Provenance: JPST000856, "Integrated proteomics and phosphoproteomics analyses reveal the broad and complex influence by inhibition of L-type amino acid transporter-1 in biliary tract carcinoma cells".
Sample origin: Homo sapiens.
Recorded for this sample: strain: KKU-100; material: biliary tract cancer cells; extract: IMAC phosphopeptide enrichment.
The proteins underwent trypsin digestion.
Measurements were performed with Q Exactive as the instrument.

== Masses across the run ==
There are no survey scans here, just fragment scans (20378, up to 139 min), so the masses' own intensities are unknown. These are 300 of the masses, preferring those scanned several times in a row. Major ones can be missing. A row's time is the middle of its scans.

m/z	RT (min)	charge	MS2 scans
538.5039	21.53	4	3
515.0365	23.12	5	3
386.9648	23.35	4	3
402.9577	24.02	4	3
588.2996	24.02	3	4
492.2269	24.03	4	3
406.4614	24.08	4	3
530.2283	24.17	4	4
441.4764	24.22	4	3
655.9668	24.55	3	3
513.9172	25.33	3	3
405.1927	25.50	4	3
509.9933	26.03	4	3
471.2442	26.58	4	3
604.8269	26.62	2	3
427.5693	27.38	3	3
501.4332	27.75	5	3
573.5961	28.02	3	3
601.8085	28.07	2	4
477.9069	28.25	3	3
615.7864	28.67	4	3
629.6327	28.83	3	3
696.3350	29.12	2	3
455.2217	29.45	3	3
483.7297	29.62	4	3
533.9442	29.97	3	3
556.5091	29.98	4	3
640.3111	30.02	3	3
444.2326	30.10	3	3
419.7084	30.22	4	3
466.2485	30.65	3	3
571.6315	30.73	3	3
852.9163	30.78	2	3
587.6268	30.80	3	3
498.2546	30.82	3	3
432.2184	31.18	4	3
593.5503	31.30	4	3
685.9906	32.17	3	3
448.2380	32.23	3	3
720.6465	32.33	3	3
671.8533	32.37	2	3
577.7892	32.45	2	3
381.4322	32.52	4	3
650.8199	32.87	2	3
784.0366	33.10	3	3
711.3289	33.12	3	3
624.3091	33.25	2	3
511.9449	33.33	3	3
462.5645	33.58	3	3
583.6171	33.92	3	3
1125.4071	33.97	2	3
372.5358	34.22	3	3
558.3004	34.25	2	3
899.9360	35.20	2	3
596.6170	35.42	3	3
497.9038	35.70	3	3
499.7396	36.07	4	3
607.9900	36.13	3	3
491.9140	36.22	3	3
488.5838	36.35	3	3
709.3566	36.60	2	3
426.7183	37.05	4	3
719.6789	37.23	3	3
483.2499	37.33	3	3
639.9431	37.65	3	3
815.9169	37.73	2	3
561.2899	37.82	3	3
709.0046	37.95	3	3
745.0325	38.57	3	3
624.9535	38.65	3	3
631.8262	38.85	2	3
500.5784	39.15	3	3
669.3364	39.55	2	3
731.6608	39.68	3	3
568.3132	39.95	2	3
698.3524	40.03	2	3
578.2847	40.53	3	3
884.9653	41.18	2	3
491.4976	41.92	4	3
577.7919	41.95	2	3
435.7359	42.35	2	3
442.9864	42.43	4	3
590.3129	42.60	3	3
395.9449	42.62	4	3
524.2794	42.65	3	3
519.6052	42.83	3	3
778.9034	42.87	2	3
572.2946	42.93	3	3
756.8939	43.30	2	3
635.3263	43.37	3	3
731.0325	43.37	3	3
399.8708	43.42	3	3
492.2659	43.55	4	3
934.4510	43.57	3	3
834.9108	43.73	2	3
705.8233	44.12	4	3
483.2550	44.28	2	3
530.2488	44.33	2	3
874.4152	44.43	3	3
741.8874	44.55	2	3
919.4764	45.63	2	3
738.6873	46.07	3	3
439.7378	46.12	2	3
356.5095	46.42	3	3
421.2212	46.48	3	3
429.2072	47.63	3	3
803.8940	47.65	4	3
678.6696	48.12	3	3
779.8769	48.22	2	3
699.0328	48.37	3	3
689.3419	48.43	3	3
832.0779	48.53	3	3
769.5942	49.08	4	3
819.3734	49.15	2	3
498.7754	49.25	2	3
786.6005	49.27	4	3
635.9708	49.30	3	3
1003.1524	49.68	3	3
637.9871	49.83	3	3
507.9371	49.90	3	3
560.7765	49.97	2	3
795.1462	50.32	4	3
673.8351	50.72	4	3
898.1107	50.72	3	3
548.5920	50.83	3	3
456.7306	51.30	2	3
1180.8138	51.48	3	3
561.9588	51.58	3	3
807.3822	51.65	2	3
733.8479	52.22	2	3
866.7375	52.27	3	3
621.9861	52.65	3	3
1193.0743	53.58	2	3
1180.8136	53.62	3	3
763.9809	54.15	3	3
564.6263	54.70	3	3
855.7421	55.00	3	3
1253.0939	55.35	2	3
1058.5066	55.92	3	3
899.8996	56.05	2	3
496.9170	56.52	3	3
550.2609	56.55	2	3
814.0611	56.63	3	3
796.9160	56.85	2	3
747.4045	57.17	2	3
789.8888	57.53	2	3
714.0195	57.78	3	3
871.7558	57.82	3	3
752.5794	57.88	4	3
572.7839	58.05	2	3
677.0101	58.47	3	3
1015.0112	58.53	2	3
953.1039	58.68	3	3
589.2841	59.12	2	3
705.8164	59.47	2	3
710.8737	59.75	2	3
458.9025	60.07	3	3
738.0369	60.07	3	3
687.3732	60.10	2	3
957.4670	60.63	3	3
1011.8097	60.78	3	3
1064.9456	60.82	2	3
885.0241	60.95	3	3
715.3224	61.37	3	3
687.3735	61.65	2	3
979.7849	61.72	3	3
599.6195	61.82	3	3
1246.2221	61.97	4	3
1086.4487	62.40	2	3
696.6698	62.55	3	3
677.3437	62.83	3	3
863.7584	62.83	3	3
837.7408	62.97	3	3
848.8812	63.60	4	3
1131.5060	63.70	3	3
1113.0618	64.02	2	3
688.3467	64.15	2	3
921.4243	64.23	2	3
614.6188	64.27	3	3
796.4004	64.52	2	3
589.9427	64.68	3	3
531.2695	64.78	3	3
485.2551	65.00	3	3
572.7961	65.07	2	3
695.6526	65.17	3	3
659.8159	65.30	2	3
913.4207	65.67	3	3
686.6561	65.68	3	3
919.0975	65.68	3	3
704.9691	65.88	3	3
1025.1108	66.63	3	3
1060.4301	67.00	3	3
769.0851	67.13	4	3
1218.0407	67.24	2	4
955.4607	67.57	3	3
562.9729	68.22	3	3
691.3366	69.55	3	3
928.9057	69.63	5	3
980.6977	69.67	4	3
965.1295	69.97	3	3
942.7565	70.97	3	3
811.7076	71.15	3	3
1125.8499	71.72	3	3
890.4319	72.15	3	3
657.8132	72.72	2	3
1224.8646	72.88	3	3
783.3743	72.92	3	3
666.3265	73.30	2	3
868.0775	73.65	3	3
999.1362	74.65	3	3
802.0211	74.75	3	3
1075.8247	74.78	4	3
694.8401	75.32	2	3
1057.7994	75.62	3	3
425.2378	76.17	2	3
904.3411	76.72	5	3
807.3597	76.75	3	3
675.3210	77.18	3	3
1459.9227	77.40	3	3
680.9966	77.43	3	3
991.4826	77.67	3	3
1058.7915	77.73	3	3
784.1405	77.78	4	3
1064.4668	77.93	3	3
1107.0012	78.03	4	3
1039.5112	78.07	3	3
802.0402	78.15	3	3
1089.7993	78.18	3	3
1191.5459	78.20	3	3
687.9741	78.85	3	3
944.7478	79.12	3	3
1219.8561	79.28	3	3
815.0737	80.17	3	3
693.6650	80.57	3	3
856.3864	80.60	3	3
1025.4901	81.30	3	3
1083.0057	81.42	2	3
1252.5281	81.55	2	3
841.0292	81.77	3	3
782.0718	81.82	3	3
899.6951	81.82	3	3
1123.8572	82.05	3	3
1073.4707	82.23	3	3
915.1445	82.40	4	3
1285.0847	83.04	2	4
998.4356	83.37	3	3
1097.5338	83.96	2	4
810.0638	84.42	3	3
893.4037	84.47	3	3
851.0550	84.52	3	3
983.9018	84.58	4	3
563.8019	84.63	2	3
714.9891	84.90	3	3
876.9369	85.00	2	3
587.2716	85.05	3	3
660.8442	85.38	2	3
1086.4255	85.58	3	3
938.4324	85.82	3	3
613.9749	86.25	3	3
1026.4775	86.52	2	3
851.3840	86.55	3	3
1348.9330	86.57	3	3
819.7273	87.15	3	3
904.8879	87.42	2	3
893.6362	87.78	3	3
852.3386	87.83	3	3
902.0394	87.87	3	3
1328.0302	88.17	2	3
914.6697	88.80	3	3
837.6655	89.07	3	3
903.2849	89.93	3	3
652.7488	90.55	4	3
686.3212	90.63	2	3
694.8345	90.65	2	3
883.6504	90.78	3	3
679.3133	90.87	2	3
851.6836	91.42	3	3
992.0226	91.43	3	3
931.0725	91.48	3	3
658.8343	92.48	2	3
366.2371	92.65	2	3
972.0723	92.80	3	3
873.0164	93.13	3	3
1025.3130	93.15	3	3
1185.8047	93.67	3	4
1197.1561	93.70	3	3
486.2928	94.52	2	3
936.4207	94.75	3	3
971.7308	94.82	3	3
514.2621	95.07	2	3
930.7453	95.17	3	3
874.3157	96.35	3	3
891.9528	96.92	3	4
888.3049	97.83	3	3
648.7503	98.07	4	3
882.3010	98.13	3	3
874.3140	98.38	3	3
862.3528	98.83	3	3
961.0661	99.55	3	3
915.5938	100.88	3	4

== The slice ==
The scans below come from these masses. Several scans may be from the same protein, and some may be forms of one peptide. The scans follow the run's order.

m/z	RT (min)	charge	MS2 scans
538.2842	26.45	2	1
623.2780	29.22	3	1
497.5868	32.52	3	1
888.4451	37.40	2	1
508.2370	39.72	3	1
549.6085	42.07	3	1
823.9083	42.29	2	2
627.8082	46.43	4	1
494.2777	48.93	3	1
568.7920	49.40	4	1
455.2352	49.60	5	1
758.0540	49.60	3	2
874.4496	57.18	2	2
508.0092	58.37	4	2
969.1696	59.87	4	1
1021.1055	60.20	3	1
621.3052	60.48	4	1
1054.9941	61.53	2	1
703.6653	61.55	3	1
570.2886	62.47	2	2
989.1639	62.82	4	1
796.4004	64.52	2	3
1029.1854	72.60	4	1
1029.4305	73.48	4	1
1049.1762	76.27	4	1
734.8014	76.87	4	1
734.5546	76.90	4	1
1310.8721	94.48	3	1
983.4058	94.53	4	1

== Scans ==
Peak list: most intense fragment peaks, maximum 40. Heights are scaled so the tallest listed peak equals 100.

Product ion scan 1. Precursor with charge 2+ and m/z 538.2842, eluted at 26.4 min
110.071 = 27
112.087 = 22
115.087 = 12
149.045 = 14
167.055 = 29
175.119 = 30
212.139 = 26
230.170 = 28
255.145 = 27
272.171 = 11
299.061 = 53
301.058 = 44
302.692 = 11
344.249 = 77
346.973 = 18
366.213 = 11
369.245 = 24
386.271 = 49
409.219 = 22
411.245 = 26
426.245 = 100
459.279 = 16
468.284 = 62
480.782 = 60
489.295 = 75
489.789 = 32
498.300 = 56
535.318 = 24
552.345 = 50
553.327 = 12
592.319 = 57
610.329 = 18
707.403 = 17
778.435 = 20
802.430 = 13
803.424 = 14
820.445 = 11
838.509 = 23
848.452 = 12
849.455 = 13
Labelled peaks:
y1	175.119
y2	272.171
y4	426.245
b1	386.271
y2-NH3	255.145
y4-NH3	409.219
y6-H3PO4	592.319
b3-H3PO4	552.345
p-H3PO4^2	489.295
imm. R-NH3	112.087
intact tag	230.170
Assignment: (tmt)-RPS(ph)PGPR
Probability correct: 99%
Other possibilities: none found
Source protein: Katanin p60 ATPase-containing subunit A1 (KATNA1, O75449)

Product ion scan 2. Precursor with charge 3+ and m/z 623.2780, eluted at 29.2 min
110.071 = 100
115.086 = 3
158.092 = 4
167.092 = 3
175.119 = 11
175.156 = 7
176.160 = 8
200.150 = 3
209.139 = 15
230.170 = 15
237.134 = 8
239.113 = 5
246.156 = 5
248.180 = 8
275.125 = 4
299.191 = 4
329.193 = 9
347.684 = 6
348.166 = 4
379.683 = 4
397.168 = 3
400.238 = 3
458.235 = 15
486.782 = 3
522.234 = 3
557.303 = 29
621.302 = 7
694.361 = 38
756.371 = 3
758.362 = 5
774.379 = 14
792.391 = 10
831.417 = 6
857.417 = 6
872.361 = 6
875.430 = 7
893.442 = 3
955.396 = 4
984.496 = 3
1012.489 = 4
Labelled peaks:
y1	175.119
y2	246.156
y4	522.234
y5	621.302
y6	758.362
y6^2	379.683
b1	397.168
b6	872.361
y1-NH3	158.092
y3-CH4SO	329.193
y4-CH4SO	458.235
y5-CH4SO	557.303
y6-CH4SO	694.361
y6-CH4SO^2	347.684
y7-CH4SO	831.417
b2-H3PO4	400.238
b6-H3PO4	774.379
b7-H3PO4	875.430
b7-H2O	955.396
b8-H3PO4	1012.489
int. HV-CO	209.139
int. HV	237.134
int. TH	239.113
int. HH	275.125
imm. H	110.071
intact tag	230.170
Assignment: (tmt)-S(ph)TSATDTHHVEM(ox)AR
Probability correct: 90%
Other possibilities: none found
Source protein: Branched-chain alpha-ketoacid dehydrogenase kinase (BCKDK, O14874)

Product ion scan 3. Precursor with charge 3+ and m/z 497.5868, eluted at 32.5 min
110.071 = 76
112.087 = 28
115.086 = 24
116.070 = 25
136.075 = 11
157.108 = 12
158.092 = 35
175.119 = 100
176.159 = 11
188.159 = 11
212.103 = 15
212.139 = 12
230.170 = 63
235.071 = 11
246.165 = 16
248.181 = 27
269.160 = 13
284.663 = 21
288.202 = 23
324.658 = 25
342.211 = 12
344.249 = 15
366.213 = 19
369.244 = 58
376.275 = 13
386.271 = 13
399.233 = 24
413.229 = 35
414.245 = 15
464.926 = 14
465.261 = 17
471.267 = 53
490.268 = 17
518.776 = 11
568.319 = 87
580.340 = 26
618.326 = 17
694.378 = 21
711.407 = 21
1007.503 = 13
Labelled peaks:
y1	175.119
y2	288.202
b1	386.271
b4	711.407
b5^2	413.229
b7^2	490.268
b8^2	518.776
y1-H2O	157.108
y1-NH3	158.092
y4-H3PO4	414.245
y5-H3PO4	471.267
y6-H3PO4	568.319
y6-H3PO4^2	284.663
y10-H3PO4	1007.503
b3-NH3	580.340
b4-NH3	694.378
p-H3PO4^3	464.926
int. PN	212.103
imm. R-NH3	112.087
intact tag	230.170
p-H3PO4^3 M+1	465.261
Assignment: (tmt)-RPNNNPGGS(ph)LR
Probability correct: 99%
Other possibilities: none found
Source protein: E3 ubiquitin-protein ligase TRIP12 (TRIP12, Q14669)

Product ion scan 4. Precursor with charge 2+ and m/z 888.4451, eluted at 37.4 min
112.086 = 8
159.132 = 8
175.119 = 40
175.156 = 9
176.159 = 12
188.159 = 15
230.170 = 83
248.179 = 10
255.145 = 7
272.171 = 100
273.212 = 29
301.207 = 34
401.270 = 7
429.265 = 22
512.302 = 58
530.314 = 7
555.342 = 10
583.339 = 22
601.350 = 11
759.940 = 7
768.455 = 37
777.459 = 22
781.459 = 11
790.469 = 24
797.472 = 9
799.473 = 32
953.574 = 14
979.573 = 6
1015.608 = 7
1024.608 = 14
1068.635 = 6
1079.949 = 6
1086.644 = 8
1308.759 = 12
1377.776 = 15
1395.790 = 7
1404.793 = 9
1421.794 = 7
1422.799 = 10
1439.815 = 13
Labelled peaks:
y1	175.119
y2	272.171
b1	301.207
b2	429.265
y2-NH3	255.145
y8-H3PO4	1068.635
b3-H3PO4	512.302
b4-H3PO4	583.339
a1	273.212
a2	401.270
imm. R-NH3	112.086
intact tag	230.170
Assignment: (tmt)-AQT(ph)APTK(tmt)TS(ph)PR
Probability correct: 35%
Other possibilities: (tmt)-AQTAPT(ph)K(tmt)TS(ph)PR (35%); (tmt)-AQTAPTK(tmt)T(ph)S(ph)PR (15%); (tmt)-AQT(ph)APT(ph)K(tmt)TSPR (5%)
Source protein: E3 ubiquitin-protein ligase TRIP12 (TRIP12, Q14669)

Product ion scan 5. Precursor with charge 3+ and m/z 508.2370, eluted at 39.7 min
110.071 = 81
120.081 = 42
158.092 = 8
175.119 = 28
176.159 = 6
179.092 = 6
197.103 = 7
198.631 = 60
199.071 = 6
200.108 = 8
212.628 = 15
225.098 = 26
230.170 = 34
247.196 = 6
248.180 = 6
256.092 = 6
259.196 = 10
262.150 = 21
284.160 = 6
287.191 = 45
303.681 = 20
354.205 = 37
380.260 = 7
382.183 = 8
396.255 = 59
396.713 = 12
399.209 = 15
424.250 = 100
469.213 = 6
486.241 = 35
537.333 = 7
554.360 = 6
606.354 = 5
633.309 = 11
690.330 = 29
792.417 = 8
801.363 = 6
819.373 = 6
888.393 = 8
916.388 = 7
Labelled peaks:
y1	175.119
y2	262.150
y3	399.209
y3^2	200.108
y4	486.241
y5	633.309
y6	690.330
y7	819.373
b1	287.191
b2	424.250
b2^2	212.628
b3	537.333
y1-NH3	158.092
y3-NH3	382.183
y4-NH3	469.213
y7-H2O	801.363
y8-H3PO4	888.393
b4-H3PO4	606.354
b4-H3PO4^2	303.681
b6-H3PO4	792.417
b6-H3PO4^2	396.713
a1	259.196
a2	396.255
int. SH-CO	197.103
int. SH	225.098
imm. H	110.071
imm. F	120.081
intact tag	230.170
Assignment: (tmt)-GHLS(ph)EGFSHSR
Probability correct: 99%
Other possibilities: none found
Source protein: Sequestosome-1 (SQSTM1, Q13501)

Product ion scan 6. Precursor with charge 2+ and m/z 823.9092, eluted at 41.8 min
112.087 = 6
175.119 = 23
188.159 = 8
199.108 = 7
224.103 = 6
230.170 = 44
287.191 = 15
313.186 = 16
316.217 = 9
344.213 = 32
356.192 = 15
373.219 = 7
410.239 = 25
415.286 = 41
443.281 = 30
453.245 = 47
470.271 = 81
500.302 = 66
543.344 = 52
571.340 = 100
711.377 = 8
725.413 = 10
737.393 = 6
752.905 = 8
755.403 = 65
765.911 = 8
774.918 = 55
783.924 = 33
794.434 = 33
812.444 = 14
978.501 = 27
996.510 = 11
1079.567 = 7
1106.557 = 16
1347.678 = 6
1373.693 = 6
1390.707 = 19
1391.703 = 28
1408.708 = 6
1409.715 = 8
Labelled peaks:
y1	175.119
y3	373.219
y4	470.271
y7	755.403
b1	287.191
b2	344.213
b3	443.281
b4	500.302
b5	571.340
b7	725.413
y3-NH3	356.192
y4-NH3	453.245
y7-H2O	737.393
y10-H3PO4	978.501
y12-H3PO4	1106.557
b8-H3PO4	794.434
b11-H3PO4	1079.567
a2	316.217
a3	415.286
a5	543.344
p-H3PO4^2	774.918
int. TP	199.108
imm. R-NH3	112.087
intact tag	230.170
Assignment: (tmt)-GGVGAPGS(ph)PSTPPTR
Probability correct: 70%
Other possibilities: (tmt)-GGVGAPGSPST(ph)PPTR (20%); (tmt)-GGVGAPGSPS(ph)TPPTR (10%)
Source protein: Protein phosphatase 1H (PPM1H, Q9ULR3)

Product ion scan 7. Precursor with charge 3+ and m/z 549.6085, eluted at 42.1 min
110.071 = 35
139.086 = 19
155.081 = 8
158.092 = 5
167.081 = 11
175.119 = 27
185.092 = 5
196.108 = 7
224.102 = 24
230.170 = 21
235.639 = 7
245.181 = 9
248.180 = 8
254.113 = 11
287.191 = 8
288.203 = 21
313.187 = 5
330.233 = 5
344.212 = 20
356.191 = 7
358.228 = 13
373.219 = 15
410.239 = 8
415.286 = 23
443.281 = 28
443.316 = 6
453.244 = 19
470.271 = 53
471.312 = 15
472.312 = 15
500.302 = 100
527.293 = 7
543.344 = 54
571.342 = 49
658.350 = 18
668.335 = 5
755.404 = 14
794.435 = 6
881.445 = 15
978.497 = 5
Labelled peaks:
y1	175.119
y3	373.219
y4	470.271
y4^2	235.639
y6	658.350
y7	755.404
b1	287.191
b2	344.212
b3	443.281
b4	500.302
b5	571.342
y1-NH3	158.092
y3-NH3	356.191
y4-NH3	453.244
y9-H3PO4	881.445
y10-H3PO4	978.497
b8-H3PO4	794.435
a3	415.286
a5	543.344
int. PG	155.081
int. PS-H2O	167.081
int. PS	185.092
intact tag	230.170
Assignment: (tmt)-GGVGAPGS(ph)PSTPPTR
Probability correct: 99%
Other possibilities: none found
Source protein: Protein phosphatase 1H (PPM1H, Q9ULR3)

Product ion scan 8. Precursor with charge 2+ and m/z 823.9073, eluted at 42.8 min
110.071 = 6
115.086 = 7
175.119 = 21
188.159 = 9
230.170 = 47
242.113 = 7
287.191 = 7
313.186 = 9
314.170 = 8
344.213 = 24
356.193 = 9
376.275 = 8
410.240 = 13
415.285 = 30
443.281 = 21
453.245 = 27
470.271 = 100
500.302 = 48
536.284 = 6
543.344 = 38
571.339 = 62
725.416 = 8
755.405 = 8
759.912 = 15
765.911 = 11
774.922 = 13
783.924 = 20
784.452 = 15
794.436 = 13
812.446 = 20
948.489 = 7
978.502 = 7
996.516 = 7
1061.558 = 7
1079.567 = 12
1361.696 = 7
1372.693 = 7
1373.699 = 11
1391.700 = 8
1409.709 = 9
The same neutral mass as scan 7, in a different charge state. A modification may sit on another residue here, which would move the fragments between the two sites. Recurring here: scan 7's b1, b2, b3, b4, b5, y1 and y4.
Labelled peaks:
y1	175.119
y4	470.271
b1	287.191
b2	344.213
b3	443.281
b4	500.302
b5	571.339
b7	725.416
b8	812.446
y3-NH3	356.193
y4-NH3	453.245
b8-H2O	794.436
b11-H3PO4	1079.567
a3	415.285
a5	543.344
a8	784.452
p-H3PO4^2	774.922
int. PGS	242.113
intact tag	230.170
Assignment: (tmt)-GGVGAPGSPST(ph)PPTR
Probability correct: 60%
Other possibilities: (tmt)-GGVGAPGS(ph)PSTPPTR (25%); (tmt)-GGVGAPGSPS(ph)TPPTR (10%)
Source protein: Protein phosphatase 1H (PPM1H, Q9ULR3)

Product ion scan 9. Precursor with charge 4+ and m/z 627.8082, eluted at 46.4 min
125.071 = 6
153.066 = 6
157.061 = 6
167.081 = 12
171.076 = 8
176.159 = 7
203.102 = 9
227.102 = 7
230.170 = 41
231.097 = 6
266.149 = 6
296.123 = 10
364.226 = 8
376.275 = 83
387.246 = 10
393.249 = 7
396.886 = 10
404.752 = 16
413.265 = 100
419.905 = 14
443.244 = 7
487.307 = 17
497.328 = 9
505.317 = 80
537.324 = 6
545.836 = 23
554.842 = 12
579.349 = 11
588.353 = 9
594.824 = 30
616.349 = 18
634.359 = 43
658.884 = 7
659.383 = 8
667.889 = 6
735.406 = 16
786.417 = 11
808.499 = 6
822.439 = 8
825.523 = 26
Labelled peaks:
y1	376.275
y2	505.317
y3	634.359
y4	735.406
y5	822.439
y2-H2O	487.307
y3-H2O	616.349
b5-H3PO4	825.523
b5-H3PO4^2	413.265
b8-H3PO4^2	554.842
b8-H2O^2	594.824
b10-H3PO4^2	667.889
int. TE-CO	203.102
int. PE	227.102
int. TE	231.097
intact tag	230.170
Assignment: (tmt)-RSRLT(ph)PVSPESS(ph)STEEK(tmt)
Probability correct: 30%
Other possibilities: (tmt)-RSRLT(ph)PVSPES(ph)SSTEEK(tmt) (25%); (tmt)-RSRLT(ph)PVS(ph)PESSSTEEK(tmt) (20%); (tmt)-RSRLT(ph)PVSPESSS(ph)TEEK(tmt) (5%); something else (20%)
Source protein: Sequestosome-1 (SQSTM1, Q13501)

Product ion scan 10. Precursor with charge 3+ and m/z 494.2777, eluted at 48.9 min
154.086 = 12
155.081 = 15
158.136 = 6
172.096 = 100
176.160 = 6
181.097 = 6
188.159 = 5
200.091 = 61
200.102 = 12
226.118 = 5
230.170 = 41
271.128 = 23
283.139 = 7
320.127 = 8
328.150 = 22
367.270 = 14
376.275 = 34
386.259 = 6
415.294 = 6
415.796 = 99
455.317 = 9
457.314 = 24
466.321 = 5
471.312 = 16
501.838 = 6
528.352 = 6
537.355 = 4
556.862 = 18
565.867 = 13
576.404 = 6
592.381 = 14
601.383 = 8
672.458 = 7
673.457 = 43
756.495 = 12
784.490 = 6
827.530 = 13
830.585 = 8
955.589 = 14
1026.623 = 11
Labelled peaks: none
Assignment: no confident match

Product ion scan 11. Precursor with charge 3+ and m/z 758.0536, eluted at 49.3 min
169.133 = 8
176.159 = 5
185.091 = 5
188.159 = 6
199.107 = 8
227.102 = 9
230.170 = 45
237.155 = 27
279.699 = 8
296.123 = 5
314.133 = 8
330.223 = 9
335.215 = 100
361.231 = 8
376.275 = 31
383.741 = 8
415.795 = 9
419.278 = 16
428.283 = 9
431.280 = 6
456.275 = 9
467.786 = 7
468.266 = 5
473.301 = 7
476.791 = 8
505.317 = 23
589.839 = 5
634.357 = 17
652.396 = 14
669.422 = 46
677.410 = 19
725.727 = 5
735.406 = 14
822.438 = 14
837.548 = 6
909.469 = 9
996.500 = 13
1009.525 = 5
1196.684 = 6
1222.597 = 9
Labelled peaks:
y1	376.275
y2	505.317
y3	634.357
y4	735.406
y5	822.438
y6	909.469
y7	996.500
y9	1222.597
b2	473.301
b2^2	237.155
b2-NH3	456.275
b4-H3PO4	669.422
b4-H3PO4^2	335.215
b5-H3PO4^2	383.741
b7-H3PO4^2	476.791
b9-H3PO4^2	589.839
int. SP	185.091
int. PE-CO	199.107
int. PE	227.102
int. SPE-H2O	296.123
int. SPE	314.133
intact tag	230.170
Assignment: (tmt)-SRLT(ph)PVSPESSSTEEK(tmt)
Probability correct: 99%
Other possibilities: none found
Source protein: Sequestosome-1 (SQSTM1, Q13501)

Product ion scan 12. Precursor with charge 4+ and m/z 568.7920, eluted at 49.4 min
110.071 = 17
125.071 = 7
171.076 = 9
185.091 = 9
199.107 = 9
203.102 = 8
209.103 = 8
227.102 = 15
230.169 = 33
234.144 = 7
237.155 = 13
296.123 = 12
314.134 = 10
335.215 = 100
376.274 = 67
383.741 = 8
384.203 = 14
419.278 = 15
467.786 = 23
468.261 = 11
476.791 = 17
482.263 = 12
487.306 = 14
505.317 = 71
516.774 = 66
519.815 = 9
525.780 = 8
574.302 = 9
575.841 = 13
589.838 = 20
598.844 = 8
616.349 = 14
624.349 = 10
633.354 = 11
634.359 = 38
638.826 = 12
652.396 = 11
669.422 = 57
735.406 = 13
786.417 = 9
The same neutral mass as scan 11, in a different charge state and at about the same time. Shared peaks include scan 11's b2^2, y1, y2, y3 and y4.
Labelled peaks:
y1	376.274
y2	505.317
y3	634.359
y4	735.406
b2^2	237.155
b4^2	384.203
b6^2	482.263
b7^2	525.780
b8^2	574.302
b9^2	638.826
y2-H2O	487.306
y3-H2O	616.349
b4-H3PO4	669.422
b4-H3PO4^2	335.215
b5-H3PO4^2	383.741
b7-H3PO4^2	476.791
b7-H2O^2	516.774
b9-H3PO4^2	589.838
b10-H3PO4^2	633.354
int. SP	185.091
int. PE-CO	199.107
int. PE	227.102
int. SPE-H2O	296.123
int. SPE	314.134
intact tag	230.169
Assignment: (tmt)-SRLT(ph)PVSPESSSTEEK(tmt)
Probability correct: 95%
Other possibilities: none found
Source protein: Sequestosome-1 (SQSTM1, Q13501)

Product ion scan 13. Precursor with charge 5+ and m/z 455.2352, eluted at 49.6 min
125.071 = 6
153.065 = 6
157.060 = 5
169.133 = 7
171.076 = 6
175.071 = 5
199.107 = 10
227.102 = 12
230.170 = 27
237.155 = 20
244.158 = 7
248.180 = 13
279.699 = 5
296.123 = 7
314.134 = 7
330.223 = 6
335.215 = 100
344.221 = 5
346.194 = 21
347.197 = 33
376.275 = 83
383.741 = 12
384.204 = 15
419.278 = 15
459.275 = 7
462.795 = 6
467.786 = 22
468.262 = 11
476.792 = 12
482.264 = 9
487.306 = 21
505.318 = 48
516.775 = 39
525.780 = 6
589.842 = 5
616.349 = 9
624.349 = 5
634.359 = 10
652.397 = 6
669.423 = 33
Same neutral mass as scan 11, in a different charge state and at about the same time. Recurring here: that scan's b2^2, y1, y2 and y3.
Labelled peaks:
y1	376.275
y2	505.318
y3	634.359
b2^2	237.155
b4^2	384.204
b6^2	482.264
b7^2	525.780
y2-H2O	487.306
y2-H2O^2	244.158
y3-H2O	616.349
b4-H3PO4	669.423
b4-H3PO4^2	335.215
b5-H3PO4^2	383.741
b7-H3PO4^2	476.792
b7-H2O^2	516.775
b9-H3PO4^2	589.842
int. SS-H2O	157.060
int. SS	175.071
int. PE-CO	199.107
int. PE	227.102
int. SPE-H2O	296.123
int. SPE	314.134
intact tag	230.170
Assignment: (tmt)-SRLT(ph)PVSPESSSTEEK(tmt)
Probability correct: 95%
Other possibilities: none found
Source protein: Sequestosome-1 (SQSTM1, Q13501)

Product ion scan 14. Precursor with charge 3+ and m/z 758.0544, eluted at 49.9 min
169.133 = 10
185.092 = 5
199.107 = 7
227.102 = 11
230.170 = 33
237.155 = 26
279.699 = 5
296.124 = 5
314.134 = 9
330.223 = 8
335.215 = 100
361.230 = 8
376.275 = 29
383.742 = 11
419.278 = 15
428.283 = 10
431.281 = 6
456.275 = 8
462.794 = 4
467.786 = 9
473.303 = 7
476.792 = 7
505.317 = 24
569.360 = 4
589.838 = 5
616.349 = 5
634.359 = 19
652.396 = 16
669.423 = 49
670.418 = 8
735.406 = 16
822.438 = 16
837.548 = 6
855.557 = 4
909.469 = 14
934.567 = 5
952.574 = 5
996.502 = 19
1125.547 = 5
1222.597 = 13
The same neutral mass as scan 13, at another charge and at about the same time. The peaks in common include that scan's b2^2, y1, y2 and y3.
Labelled peaks:
y1	376.275
y2	505.317
y3	634.359
y4	735.406
y5	822.438
y6	909.469
y7	996.502
y8	1125.547
y9	1222.597
b2	473.303
b2^2	237.155
y3-H2O	616.349
b2-NH3	456.275
b3-NH3	569.360
b4-H3PO4	669.423
b4-H3PO4^2	335.215
b5-H3PO4^2	383.742
b7-H3PO4	952.574
b7-H3PO4^2	476.792
b9-H3PO4^2	589.838
int. SP	185.092
int. PE-CO	199.107
int. PE	227.102
int. SPE-H2O	296.124
int. SPE	314.134
intact tag	230.170
Assignment: (tmt)-SRLT(ph)PVSPESSSTEEK(tmt)
Probability correct: 99%
Other possibilities: none found
Source protein: Sequestosome-1 (SQSTM1, Q13501)

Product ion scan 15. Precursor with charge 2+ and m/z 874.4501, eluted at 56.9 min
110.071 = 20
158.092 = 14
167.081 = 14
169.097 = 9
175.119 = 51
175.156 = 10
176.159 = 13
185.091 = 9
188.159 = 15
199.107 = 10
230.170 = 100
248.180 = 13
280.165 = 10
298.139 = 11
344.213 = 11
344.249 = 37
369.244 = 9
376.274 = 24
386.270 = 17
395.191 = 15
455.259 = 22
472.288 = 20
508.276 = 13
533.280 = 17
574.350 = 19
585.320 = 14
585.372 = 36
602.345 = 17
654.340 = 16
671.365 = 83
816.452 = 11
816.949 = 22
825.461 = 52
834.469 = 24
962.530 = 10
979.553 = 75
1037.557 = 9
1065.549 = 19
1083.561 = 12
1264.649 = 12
Labelled peaks:
y1	175.119
y4	472.288
y5	585.372
y9	979.553
b1	386.270
b3	602.345
y1-NH3	158.092
y4-NH3	455.259
y9-NH3	962.530
y12-H3PO4	1264.649
b3-NH3	585.320
b4-H3PO4	671.365
b8-H3PO4	1065.549
b8-H3PO4^2	533.280
a3	574.350
p-H3PO4^2	825.461
int. PS-H2O	167.081
int. PA	169.097
int. PS	185.091
int. PAE	298.139
int. PPAE	395.191
int. PPAEL	508.276
intact tag	230.170
Assignment: (tmt)-RSES(ph)PPAELPSLR
Probability correct: 99%
Other possibilities: none found
Source protein: E3 ubiquitin-protein ligase TRIP12 (TRIP12, Q14669)

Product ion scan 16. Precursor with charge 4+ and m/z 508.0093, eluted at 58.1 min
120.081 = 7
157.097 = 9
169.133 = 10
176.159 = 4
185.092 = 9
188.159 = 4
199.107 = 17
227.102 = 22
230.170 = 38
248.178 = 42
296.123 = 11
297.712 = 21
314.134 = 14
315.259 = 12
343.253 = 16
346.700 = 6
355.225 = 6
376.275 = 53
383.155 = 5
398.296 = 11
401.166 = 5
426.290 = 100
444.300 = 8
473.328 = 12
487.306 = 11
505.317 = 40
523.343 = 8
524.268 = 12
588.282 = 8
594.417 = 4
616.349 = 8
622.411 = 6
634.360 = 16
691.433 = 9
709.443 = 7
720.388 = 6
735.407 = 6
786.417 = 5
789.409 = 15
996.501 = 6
Compared with scan 12, this peptide measures about 243.13 Da lighter. The peaks in common include scan 12's y1, y2, y3 and y4.
Labelled peaks:
y1	376.275
y2	505.317
y3	634.360
y4	735.407
y7	996.501
b1	343.253
b2	524.268
b4	720.388
y2-H2O	487.306
y3-H2O	616.349
b2-H3PO4	426.290
b3-H3PO4	523.343
b4-H3PO4	622.411
b5-H3PO4	709.443
b5-H2O	789.409
a1	315.259
int. SP-CO	157.097
int. SP	185.092
int. PE-CO	199.107
int. PE	227.102
int. SPE-H2O	296.123
int. SPE	314.134
int. SPES	401.166
intact tag	230.170
Assignment: (tmt)-LT(ph)PVSPESSSTEEK(tmt)
Probability correct: 99%
Other possibilities: none found
Source protein: Sequestosome-1 (SQSTM1, Q13501)

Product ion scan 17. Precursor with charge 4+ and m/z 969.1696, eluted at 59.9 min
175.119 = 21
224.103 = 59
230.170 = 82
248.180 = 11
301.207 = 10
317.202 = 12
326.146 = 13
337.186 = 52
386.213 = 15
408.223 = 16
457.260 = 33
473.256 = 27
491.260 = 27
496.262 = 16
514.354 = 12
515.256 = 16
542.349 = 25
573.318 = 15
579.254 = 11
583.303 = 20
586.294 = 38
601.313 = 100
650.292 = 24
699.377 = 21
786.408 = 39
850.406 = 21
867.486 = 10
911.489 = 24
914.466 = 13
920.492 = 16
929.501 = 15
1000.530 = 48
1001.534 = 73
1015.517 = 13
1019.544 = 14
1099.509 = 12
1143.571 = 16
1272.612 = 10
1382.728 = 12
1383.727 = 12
Labelled peaks:
y1	175.119
y4	579.254
y5	650.292
y7	850.406
b1	317.202
y3-CH4SO	386.213
y4-CH4SO	515.256
y5-CH4SO	586.294
y6-CH4SO	699.377
y7-CH4SO	786.408
y8-CH4SO	914.466
b3-H3PO4	473.256
b4-H3PO4	601.313
int. PGGN	326.146
int. PSK(tmt)	542.349
intact tag	230.170
Assignment: (tmt)-SSS(ph)QPSSC(cam)C(cam)SDPSK(tmt)PGGNVEGAT(ph)QSLAEQM(ox)R
Probability correct: 15%
Other possibilities: (tmt)-SSSQPS(ph)SC(cam)C(cam)SDPSK(tmt)PGGNVEGAT(ph)QSLAEQM(ox)R (10%); (tmt)-SSSQPSS(ph)C(cam)C(cam)SDPSK(tmt)PGGNVEGAT(ph)QSLAEQM(ox)R (10%); (tmt)-SS(ph)SQPSSC(cam)C(cam)SDPSK(tmt)PGGNVEGAT(ph)QSLAEQM(ox)R (5%); something else (60%)
Source protein: Sequestosome-1 (SQSTM1, Q13501), if the peptide is right

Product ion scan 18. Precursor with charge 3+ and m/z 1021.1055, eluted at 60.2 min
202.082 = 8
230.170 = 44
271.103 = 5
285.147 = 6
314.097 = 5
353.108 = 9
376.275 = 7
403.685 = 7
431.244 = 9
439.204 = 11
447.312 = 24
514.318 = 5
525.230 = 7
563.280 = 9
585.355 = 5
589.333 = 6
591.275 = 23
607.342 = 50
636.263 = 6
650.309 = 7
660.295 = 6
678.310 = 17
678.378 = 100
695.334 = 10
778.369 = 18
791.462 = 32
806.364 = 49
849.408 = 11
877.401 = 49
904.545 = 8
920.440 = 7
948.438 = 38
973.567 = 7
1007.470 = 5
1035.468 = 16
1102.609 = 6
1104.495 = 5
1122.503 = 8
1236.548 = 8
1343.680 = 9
Labelled peaks: none
Assignment: no confident match

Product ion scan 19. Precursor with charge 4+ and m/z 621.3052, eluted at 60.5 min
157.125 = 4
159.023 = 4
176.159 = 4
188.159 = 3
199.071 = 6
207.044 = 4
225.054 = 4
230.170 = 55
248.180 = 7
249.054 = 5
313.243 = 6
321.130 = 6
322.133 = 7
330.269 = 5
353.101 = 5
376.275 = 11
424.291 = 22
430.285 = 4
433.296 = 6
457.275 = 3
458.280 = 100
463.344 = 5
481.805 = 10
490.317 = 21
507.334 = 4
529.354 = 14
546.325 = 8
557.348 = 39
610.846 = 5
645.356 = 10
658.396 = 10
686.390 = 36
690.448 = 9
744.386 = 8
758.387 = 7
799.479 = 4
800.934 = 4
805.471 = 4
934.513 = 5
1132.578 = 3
Labelled peaks: none
Assignment: none found

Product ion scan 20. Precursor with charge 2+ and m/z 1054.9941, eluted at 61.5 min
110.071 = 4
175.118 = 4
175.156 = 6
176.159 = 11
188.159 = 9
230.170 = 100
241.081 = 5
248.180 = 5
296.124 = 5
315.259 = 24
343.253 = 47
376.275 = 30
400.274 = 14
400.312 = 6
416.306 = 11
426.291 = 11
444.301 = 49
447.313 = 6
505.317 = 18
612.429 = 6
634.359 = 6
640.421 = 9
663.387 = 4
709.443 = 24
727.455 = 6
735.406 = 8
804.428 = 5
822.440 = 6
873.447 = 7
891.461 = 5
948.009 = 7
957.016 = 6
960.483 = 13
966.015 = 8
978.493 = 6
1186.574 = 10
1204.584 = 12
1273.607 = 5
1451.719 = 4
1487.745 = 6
Relative to scan 16, this peptide measures about 79.97 Da heavier. The peaks in common include scan 16's b1, y1, y2, y3 and y4.
Labelled peaks:
y1	376.275
y2	505.317
y3	634.359
y4	735.406
y5	822.440
b1	343.253
b2	444.301
b4	640.421
y5-H2O	804.428
y6-H3PO4	891.461
y7-H3PO4	978.493
y9-H3PO4	1204.584
b2-H2O	426.291
b5-H3PO4	709.443
a1	315.259
a2	416.306
a4	612.429
intact tag	230.170
Assignment: (tmt)-LTPVS(ph)PESS(ph)STEEK(tmt)
Probability correct: 70%
Other possibilities: (tmt)-LTPVS(ph)PESSS(ph)TEEK(tmt) (15%); (tmt)-LTPVS(ph)PES(ph)SSTEEK(tmt) (10%)
Source protein: Sequestosome-1 (SQSTM1, Q13501)

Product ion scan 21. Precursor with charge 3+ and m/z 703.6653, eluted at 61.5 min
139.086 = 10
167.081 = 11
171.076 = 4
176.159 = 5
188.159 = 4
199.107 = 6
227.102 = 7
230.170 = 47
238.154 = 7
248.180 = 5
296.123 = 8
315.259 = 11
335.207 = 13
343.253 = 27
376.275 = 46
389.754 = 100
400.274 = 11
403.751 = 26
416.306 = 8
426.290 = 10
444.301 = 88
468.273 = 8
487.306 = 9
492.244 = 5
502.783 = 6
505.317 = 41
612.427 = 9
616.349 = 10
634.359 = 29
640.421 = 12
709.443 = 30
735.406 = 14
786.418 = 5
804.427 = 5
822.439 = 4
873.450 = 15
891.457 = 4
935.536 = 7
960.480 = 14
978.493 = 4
Relative to scan 16, the neutral mass is about 79.97 Da heavier. Shared peaks include scan 16's b1, y1, y2, y3 and y4.
Labelled peaks:
y1	376.275
y2	505.317
y3	634.359
y4	735.406
y5	822.439
b1	343.253
b2	444.301
b4	640.421
y2-H2O	487.306
y3-H2O	616.349
y5-H2O	804.427
y6-H3PO4	891.457
y7-H3PO4	978.493
b2-H2O	426.290
b5-H3PO4	709.443
b7-H3PO4	935.536
a1	315.259
a2	416.306
a4	612.427
int. TP	199.107
int. PE	227.102
intact tag	230.170
Assignment: (tmt)-LTPVS(ph)PESS(ph)STEEK(tmt)
Probability correct: 65%
Other possibilities: (tmt)-LTPVS(ph)PES(ph)SSTEEK(tmt) (25%); (tmt)-LTPVS(ph)PESSS(ph)TEEK(tmt) (10%)
Source protein: Sequestosome-1 (SQSTM1, Q13501)

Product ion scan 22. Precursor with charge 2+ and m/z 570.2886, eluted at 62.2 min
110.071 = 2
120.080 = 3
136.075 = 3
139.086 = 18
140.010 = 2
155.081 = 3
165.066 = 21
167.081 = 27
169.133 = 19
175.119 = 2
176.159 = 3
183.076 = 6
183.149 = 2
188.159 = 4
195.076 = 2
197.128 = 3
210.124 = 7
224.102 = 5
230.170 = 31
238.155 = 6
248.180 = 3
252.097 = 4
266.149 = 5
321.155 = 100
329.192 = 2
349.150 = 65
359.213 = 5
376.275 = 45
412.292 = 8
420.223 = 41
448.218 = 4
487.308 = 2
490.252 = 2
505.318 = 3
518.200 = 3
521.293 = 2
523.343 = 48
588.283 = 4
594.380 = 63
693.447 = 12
Labelled peaks: none
Assignment: no confident match

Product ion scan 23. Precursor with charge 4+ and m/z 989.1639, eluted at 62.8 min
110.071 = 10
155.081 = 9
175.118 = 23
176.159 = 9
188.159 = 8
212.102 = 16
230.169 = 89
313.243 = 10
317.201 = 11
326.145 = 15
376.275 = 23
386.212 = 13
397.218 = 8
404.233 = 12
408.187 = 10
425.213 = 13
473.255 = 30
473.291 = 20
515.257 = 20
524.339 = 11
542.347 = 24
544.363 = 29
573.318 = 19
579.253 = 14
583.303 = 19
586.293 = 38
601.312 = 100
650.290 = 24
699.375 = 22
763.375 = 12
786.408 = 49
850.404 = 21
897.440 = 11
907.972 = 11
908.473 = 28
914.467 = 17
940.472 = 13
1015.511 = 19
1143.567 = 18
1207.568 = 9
Labelled peaks:
y1	175.118
y4	579.253
y5	650.290
y6	763.375
y7	850.404
y11	1207.568
b1	317.201
b2	404.233
y3-CH4SO	386.212
y4-CH4SO	515.257
y5-CH4SO	586.293
y6-CH4SO	699.375
y7-CH4SO	786.408
y8-CH4SO	914.467
y9-CH4SO	1015.511
y11-CH4SO	1143.567
b3-H3PO4	473.255
b4-H3PO4	601.312
int. PGG	212.102
int. PGGN	326.145
int. PGGNV	425.213
intact tag	230.169
Assignment: (tmt)-SSS(ph)QPSS(ph)C(cam)C(cam)SDPS(ph)K(tmt)PGGNVEGATQSLAEQM(ox)R
Probability correct: 15%
Other possibilities: (tmt)-SSS(ph)QPSSC(cam)C(cam)S(ph)DPS(ph)K(tmt)PGGNVEGATQSLAEQM(ox)R (15%); (tmt)-SSS(ph)QPS(ph)SC(cam)C(cam)SDPS(ph)K(tmt)PGGNVEGATQSLAEQM(ox)R (15%); (tmt)-SSS(ph)QPSS(ph)C(cam)C(cam)S(ph)DPSK(tmt)PGGNVEGATQSLAEQM(ox)R (10%); something else (45%)
Source protein: Sequestosome-1 (SQSTM1, Q13501), if the peptide is right

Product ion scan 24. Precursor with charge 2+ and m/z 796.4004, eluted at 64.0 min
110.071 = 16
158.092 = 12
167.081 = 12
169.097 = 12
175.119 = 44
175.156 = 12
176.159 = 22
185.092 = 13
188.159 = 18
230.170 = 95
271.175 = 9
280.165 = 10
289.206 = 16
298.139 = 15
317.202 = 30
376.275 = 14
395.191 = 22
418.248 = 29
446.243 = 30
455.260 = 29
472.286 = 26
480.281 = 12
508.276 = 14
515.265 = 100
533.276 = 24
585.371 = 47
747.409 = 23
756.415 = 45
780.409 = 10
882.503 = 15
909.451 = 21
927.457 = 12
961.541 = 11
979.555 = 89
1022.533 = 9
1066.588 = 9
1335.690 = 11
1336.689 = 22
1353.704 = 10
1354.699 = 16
Compared with scan 15, this peptide measures about 156.10 Da lighter. The peaks in common include that scan's y1, y4, y5 and y9. Moved by the same mass: scan 15's b3 to 446.243 (b2 here).
Labelled peaks:
y1	175.119
y4	472.286
y5	585.371
y8	882.503
y9	979.555
b1	317.202
b2	446.243
y1-NH3	158.092
y2-NH3	271.175
y4-NH3	455.260
y9-H2O	961.541
b3-H3PO4	515.265
b6-H3PO4	780.409
b7-H3PO4	909.451
b8-H3PO4	1022.533
a1	289.206
a2	418.248
p-H3PO4^2	747.409
int. PS-H2O	167.081
int. PA	169.097
int. PS	185.092
int. PAE	298.139
int. PPAE	395.191
int. PPAEL	508.276
intact tag	230.170
Assignment: (tmt)-SES(ph)PPAELPSLR
Probability correct: 99%
Other possibilities: none found
Source protein: E3 ubiquitin-protein ligase TRIP12 (TRIP12, Q14669)

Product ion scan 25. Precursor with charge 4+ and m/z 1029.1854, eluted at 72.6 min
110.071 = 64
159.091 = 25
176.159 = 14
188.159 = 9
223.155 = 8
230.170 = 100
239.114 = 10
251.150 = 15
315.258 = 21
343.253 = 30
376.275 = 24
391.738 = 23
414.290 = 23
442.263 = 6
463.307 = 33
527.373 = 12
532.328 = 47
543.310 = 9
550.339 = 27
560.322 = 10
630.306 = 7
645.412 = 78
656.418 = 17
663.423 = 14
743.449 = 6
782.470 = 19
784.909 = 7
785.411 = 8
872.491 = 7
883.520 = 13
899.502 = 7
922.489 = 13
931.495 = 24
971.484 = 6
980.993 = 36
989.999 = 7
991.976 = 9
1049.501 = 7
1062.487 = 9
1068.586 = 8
Labelled peaks:
y1	376.275
y2	463.307
y3	630.306
b1	343.253
b2	414.290
b3	527.373
b4	656.418
b5	743.449
b6	872.491
b8^2	543.310
b12^2	784.909
y2-H2O^2	223.155
y3-H3PO4	532.328
y4-H3PO4	645.412
y5-H3PO4	782.470
y5-H3PO4^2	391.738
y6-H3PO4	883.520
y6-H3PO4^2	442.263
b8-NH3	1068.586
a1	315.258
int. TH	239.114
int. HL	251.150
imm. H	110.071
imm. W	159.091
intact tag	230.170
b12^2 M+1	785.411
Assignment: (tmt)-IALESEGRPEEQM(ox)ES(ph)DNC(cam)SGGDDDWTHLS(ph)SK(tmt)
Probability correct: 50%
Other possibilities: (tmt)-IALESEGRPEEQM(ox)ESDNC(cam)S(ph)GGDDDWTHLS(ph)SK(tmt) (40%); something else (10%)
Source protein: Sequestosome-1 (SQSTM1, Q13501)

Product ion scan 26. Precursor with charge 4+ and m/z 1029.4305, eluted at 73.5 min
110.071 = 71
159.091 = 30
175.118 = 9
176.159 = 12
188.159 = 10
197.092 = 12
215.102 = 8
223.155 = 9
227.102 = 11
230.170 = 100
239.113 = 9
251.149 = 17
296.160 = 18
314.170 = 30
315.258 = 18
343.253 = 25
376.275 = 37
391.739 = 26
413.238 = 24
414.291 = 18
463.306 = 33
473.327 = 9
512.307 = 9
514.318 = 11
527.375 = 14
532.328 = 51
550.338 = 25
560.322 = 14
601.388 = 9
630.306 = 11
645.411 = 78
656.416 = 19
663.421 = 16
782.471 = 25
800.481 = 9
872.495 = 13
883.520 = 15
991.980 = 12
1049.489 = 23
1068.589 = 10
Labelled peaks:
y1	376.275
y2	463.306
y3	630.306
b1	343.253
b2	414.291
b3	527.375
b4	656.416
b6	872.495
y2-H2O^2	223.155
y3-H3PO4	532.328
y4-H3PO4	645.411
y5-H3PO4	782.471
y5-H3PO4^2	391.739
y6-H3PO4	883.520
b8-NH3	1068.589
a1	315.258
int. PE	227.102
int. TH	239.113
int. HL	251.149
int. ALE-H2O	296.160
int. ALE	314.170
imm. H	110.071
imm. W	159.091
intact tag	230.170
Assignment: (tmt)-IALESEGRPEEQM(ox)ES(ph)DNC(cam)SGGDDDWTHLS(ph)SK(tmt) isolated at M+1
Probability correct: 45%
Other possibilities: (tmt)-IALESEGRPEEQM(ox)ESDNC(cam)S(ph)GGDDDWTHLS(ph)SK(tmt) isolated at M+1 (35%); (tmt)-IALES(ph)EGRPEEQM(ox)ESDNC(cam)SGGDDDWTHLS(ph)SK(tmt) isolated at M+1 (5%); something else (15%)
Source protein: Sequestosome-1 (SQSTM1, Q13501)

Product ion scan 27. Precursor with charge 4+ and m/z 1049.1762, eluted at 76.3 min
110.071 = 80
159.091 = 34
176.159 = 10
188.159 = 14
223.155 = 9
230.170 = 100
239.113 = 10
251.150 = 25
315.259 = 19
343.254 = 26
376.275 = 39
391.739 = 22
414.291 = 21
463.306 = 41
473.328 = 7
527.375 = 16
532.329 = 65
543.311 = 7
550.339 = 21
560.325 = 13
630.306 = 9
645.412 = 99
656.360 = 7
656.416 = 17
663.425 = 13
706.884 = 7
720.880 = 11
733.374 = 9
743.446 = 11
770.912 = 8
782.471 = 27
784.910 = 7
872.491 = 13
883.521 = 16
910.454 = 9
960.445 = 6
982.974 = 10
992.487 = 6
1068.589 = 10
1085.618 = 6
Labelled peaks:
y1	376.275
y2	463.306
y3	630.306
b1	343.254
b2	414.291
b3	527.375
b4	656.416
b5	743.446
b6	872.491
b8	1085.618
b8^2	543.311
b10^2	656.360
b11^2	720.880
b12^2	784.910
y2-H2O^2	223.155
y3-H3PO4	532.329
y4-H3PO4	645.412
y5-H3PO4	782.471
y5-H3PO4^2	391.739
y6-H3PO4	883.521
b8-NH3	1068.589
a1	315.259
int. TH	239.113
int. HL	251.150
imm. H	110.071
imm. W	159.091
intact tag	230.170
Assignment: (tmt)-IALESEGRPEEQM(ox)ES(ph)DNC(cam)S(ph)GGDDDWTHLS(ph)SK(tmt)
Probability correct: 95%
Other possibilities: none found
Source protein: Sequestosome-1 (SQSTM1, Q13501)

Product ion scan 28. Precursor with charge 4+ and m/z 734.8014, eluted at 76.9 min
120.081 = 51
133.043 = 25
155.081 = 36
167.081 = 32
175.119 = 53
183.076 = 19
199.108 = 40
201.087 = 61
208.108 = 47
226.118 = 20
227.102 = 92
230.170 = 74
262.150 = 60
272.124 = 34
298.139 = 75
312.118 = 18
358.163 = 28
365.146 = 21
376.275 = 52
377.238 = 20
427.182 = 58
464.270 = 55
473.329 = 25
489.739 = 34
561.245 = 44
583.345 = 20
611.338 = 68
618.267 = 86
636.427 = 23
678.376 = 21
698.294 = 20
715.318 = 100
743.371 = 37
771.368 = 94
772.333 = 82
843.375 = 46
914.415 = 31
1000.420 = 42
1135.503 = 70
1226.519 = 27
Labelled peaks:
y1	175.119
y4	561.245
y5	618.267
y6	715.318
y6^2	358.163
y7	772.333
y8	843.375
y9	914.415
b1	377.238
b2	464.270
b3	611.338
b4	771.368
y4-H2O^2	272.124
y6-NH3	698.294
b6-H3PO4	1000.420
b8-H3PO4	1226.519
a3	583.345
a4	743.371
int. GP	155.081
int. EA-H2O	183.076
int. PE-CO	199.108
int. EA	201.087
int. AGP	226.118
int. PE	227.102
int. PEA	298.139
int. EPEA	427.182
imm. F	120.081
imm. C(cam)	133.043
intact tag	230.170
Assignment: (tmt)-FSFC(cam)C(cam)S(ph)PEPEAEAEAAAGPGPC(cam)ER isolated at M+1
Probability correct: 99%
Other possibilities: none found
Source protein: Sequestosome-1 (SQSTM1, Q13501)

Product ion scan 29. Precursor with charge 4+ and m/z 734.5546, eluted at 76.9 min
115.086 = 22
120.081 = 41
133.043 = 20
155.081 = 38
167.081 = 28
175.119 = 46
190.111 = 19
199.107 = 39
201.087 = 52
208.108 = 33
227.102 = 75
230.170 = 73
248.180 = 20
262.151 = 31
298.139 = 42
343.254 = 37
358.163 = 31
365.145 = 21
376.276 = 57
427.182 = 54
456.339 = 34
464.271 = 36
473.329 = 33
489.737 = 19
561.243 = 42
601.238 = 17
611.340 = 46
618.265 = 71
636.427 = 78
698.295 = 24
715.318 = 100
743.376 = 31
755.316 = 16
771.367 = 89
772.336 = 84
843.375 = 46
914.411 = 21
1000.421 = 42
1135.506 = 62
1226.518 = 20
Labelled peaks:
y1	175.119
y4	561.243
y5	618.265
y6	715.318
y6^2	358.163
y7	772.336
y8	843.375
y9	914.411
b2	464.271
b3	611.340
b4	771.367
y5-NH3	601.238
y6-NH3	698.295
y7-NH3	755.316
b6-H3PO4	1000.421
b8-H3PO4	1226.518
a4	743.376
int. GP	155.081
int. PE-CO	199.107
int. EA	201.087
int. PE	227.102
int. PEA	298.139
int. EPEA	427.182
imm. F	120.081
imm. C(cam)	133.043
intact tag	230.170
Assignment: (tmt)-FSFC(cam)C(cam)S(ph)PEPEAEAEAAAGPGPC(cam)ER
Probability correct: 99%
Other possibilities: none found
Source protein: Sequestosome-1 (SQSTM1, Q13501)

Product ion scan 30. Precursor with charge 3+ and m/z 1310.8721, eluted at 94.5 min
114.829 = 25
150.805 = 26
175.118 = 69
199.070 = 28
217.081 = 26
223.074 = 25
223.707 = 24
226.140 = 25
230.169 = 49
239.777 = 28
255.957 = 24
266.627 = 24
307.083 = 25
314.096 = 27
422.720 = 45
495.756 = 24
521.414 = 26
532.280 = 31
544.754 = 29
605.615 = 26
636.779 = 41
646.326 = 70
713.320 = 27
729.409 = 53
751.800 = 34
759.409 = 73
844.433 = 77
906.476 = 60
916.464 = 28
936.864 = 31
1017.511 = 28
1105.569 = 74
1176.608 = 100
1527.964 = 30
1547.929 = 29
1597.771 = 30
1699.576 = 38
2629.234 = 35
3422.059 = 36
Labelled peaks:
y1	175.118
y5	532.280
y6	646.326
y7	759.409
y8	906.476
y10	1105.569
y11	1176.608
b4	729.409
b5	844.433
b5^2	422.720
b7^2	544.754
y9-NH3	1017.511
b9-H3PO4^2	636.779
b11-H3PO4^2	751.800
intact tag	230.169
Assignment: (tmt)-VREDDEDS(ph)DDDGSDEEIDES(ph)LAAQFLNSGNVR
Probability correct: 55%
Other possibilities: (tmt)-VREDDEDS(ph)DDDGS(ph)DEEIDESLAAQFLNSGNVR (35%)
Source protein: E3 ubiquitin-protein ligase TRIP12 (TRIP12, Q14669)

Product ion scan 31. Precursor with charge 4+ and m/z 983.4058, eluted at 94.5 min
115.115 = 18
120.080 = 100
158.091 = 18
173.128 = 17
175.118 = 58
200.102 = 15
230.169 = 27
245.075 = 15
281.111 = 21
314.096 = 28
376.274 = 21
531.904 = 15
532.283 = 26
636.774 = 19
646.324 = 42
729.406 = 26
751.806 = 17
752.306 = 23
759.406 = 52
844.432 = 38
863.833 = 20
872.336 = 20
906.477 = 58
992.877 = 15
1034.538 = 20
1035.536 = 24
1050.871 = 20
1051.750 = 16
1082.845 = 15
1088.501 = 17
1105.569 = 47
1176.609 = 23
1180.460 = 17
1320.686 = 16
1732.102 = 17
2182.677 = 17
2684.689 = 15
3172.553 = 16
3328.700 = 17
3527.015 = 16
Labelled peaks:
y1	175.118
y5	532.283
y6	646.324
y7	759.406
y8	906.477
y9	1034.538
y10	1105.569
y11	1176.609
b4	729.406
b5	844.432
b7	1088.501
y1-NH3	158.091
b9-H3PO4^2	636.774
b11-H3PO4^2	751.806
b16-NH3^2	1050.871
int. AQ	200.102
int. ED	245.075
imm. F	120.080
intact tag	230.169
b11-H3PO4^2 M+1	752.306
y9 M+1	1035.536
Assignment: (tmt)-VREDDEDS(ph)DDDGSDEEIDES(ph)LAAQFLNSGNVR
Probability correct: 55%
Other possibilities: (tmt)-VREDDEDS(ph)DDDGS(ph)DEEIDESLAAQFLNSGNVR (35%)
Source protein: E3 ubiquitin-protein ligase TRIP12 (TRIP12, Q14669)

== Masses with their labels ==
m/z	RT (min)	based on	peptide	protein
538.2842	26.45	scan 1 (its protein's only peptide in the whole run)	(tmt)-RPS(ph)PGPR	KATNA1 (rests on one peptide)
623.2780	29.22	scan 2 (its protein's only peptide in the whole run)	(tmt)-S(ph)TSATDTHHVEM(ox)AR	BCKDK (rests on one peptide)
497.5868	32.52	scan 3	(tmt)-RPNNNPGGS(ph)LR	TRIP12
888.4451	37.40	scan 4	(tmt)-AQT(ph)APTK(tmt)TS(ph)PR (site uncertain)	TRIP12
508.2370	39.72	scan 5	(tmt)-GHLS(ph)EGFSHSR	SQSTM1
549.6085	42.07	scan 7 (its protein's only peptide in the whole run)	(tmt)-GGVGAPGS(ph)PSTPPTR	PPM1H (rests on one peptide)
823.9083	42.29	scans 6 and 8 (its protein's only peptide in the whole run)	(tmt)-GGVGAPGS(ph)PSTPPTR (site uncertain)	PPM1H (rests on one peptide)
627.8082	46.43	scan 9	(tmt)-RSRLT(ph)PVSPESS(ph)STEEK(tmt) (site uncertain)	SQSTM1
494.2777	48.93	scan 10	unassigned	-
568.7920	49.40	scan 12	(tmt)-SRLT(ph)PVSPESSSTEEK(tmt)	SQSTM1
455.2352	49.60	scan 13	(tmt)-SRLT(ph)PVSPESSSTEEK(tmt)	SQSTM1
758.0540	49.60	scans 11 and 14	(tmt)-SRLT(ph)PVSPESSSTEEK(tmt)	SQSTM1
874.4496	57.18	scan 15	(tmt)-RSES(ph)PPAELPSLR	TRIP12
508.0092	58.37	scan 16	(tmt)-LT(ph)PVSPESSSTEEK(tmt)	SQSTM1
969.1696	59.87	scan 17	(tmt)-SSS(ph)QPSSC(cam)C(cam)SDPSK(tmt)PGGNVEGAT(ph)QSLAEQM(ox)R (only a guess)	SQSTM1, if the peptide is right
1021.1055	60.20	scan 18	unassigned	-
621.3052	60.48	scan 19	unassigned	-
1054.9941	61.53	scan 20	(tmt)-LTPVS(ph)PESS(ph)STEEK(tmt) (site uncertain)	SQSTM1
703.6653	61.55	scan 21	(tmt)-LTPVS(ph)PESS(ph)STEEK(tmt) (site uncertain)	SQSTM1
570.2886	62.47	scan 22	unassigned	-
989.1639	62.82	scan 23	(tmt)-SSS(ph)QPSS(ph)C(cam)C(cam)SDPS(ph)K(tmt)PGGNVEGATQSLAEQM(ox)R (only a guess)	SQSTM1, if the peptide is right
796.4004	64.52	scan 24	(tmt)-SES(ph)PPAELPSLR	TRIP12
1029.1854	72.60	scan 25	(tmt)-IALESEGRPEEQM(ox)ES(ph)DNC(cam)SGGDDDWTHLS(ph)SK(tmt) (site uncertain)	SQSTM1
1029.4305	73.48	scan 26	(tmt)-IALESEGRPEEQM(ox)ES(ph)DNC(cam)SGGDDDWTHLS(ph)SK(tmt) isolated at M+1 (site uncertain)	SQSTM1
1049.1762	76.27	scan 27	(tmt)-IALESEGRPEEQM(ox)ES(ph)DNC(cam)S(ph)GGDDDWTHLS(ph)SK(tmt)	SQSTM1
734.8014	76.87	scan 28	(tmt)-FSFC(cam)C(cam)S(ph)PEPEAEAEAAAGPGPC(cam)ER isolated at M+1	SQSTM1
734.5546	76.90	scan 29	(tmt)-FSFC(cam)C(cam)S(ph)PEPEAEAEAAAGPGPC(cam)ER	SQSTM1
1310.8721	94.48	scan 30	(tmt)-VREDDEDS(ph)DDDGSDEEIDES(ph)LAAQFLNSGNVR (site uncertain)	TRIP12
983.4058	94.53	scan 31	(tmt)-VREDDEDS(ph)DDDGSDEEIDES(ph)LAAQFLNSGNVR (site uncertain)	TRIP12

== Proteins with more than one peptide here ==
- Scans 3, 4, 15, 24, 30 and 31: 5 peptides of E3 ubiquitin-protein ligase TRIP12 (TRIP12, Q14669). These scans cover residues 4-14, 309-321, 1310-1341 and 1419-1429 of its 1992 residues.
- Scans 5, 9, 11, 12, 13, 14, 16, 20, 21, 25, 26, 27, 28 and 29: 6 peptides of Sequestosome-1 (SQSTM1, Q13501). These scans cover residues 23-46, 173-183, 265-281 and 314-344 of its 440 residues. Scans 17 and 23 may belong here too.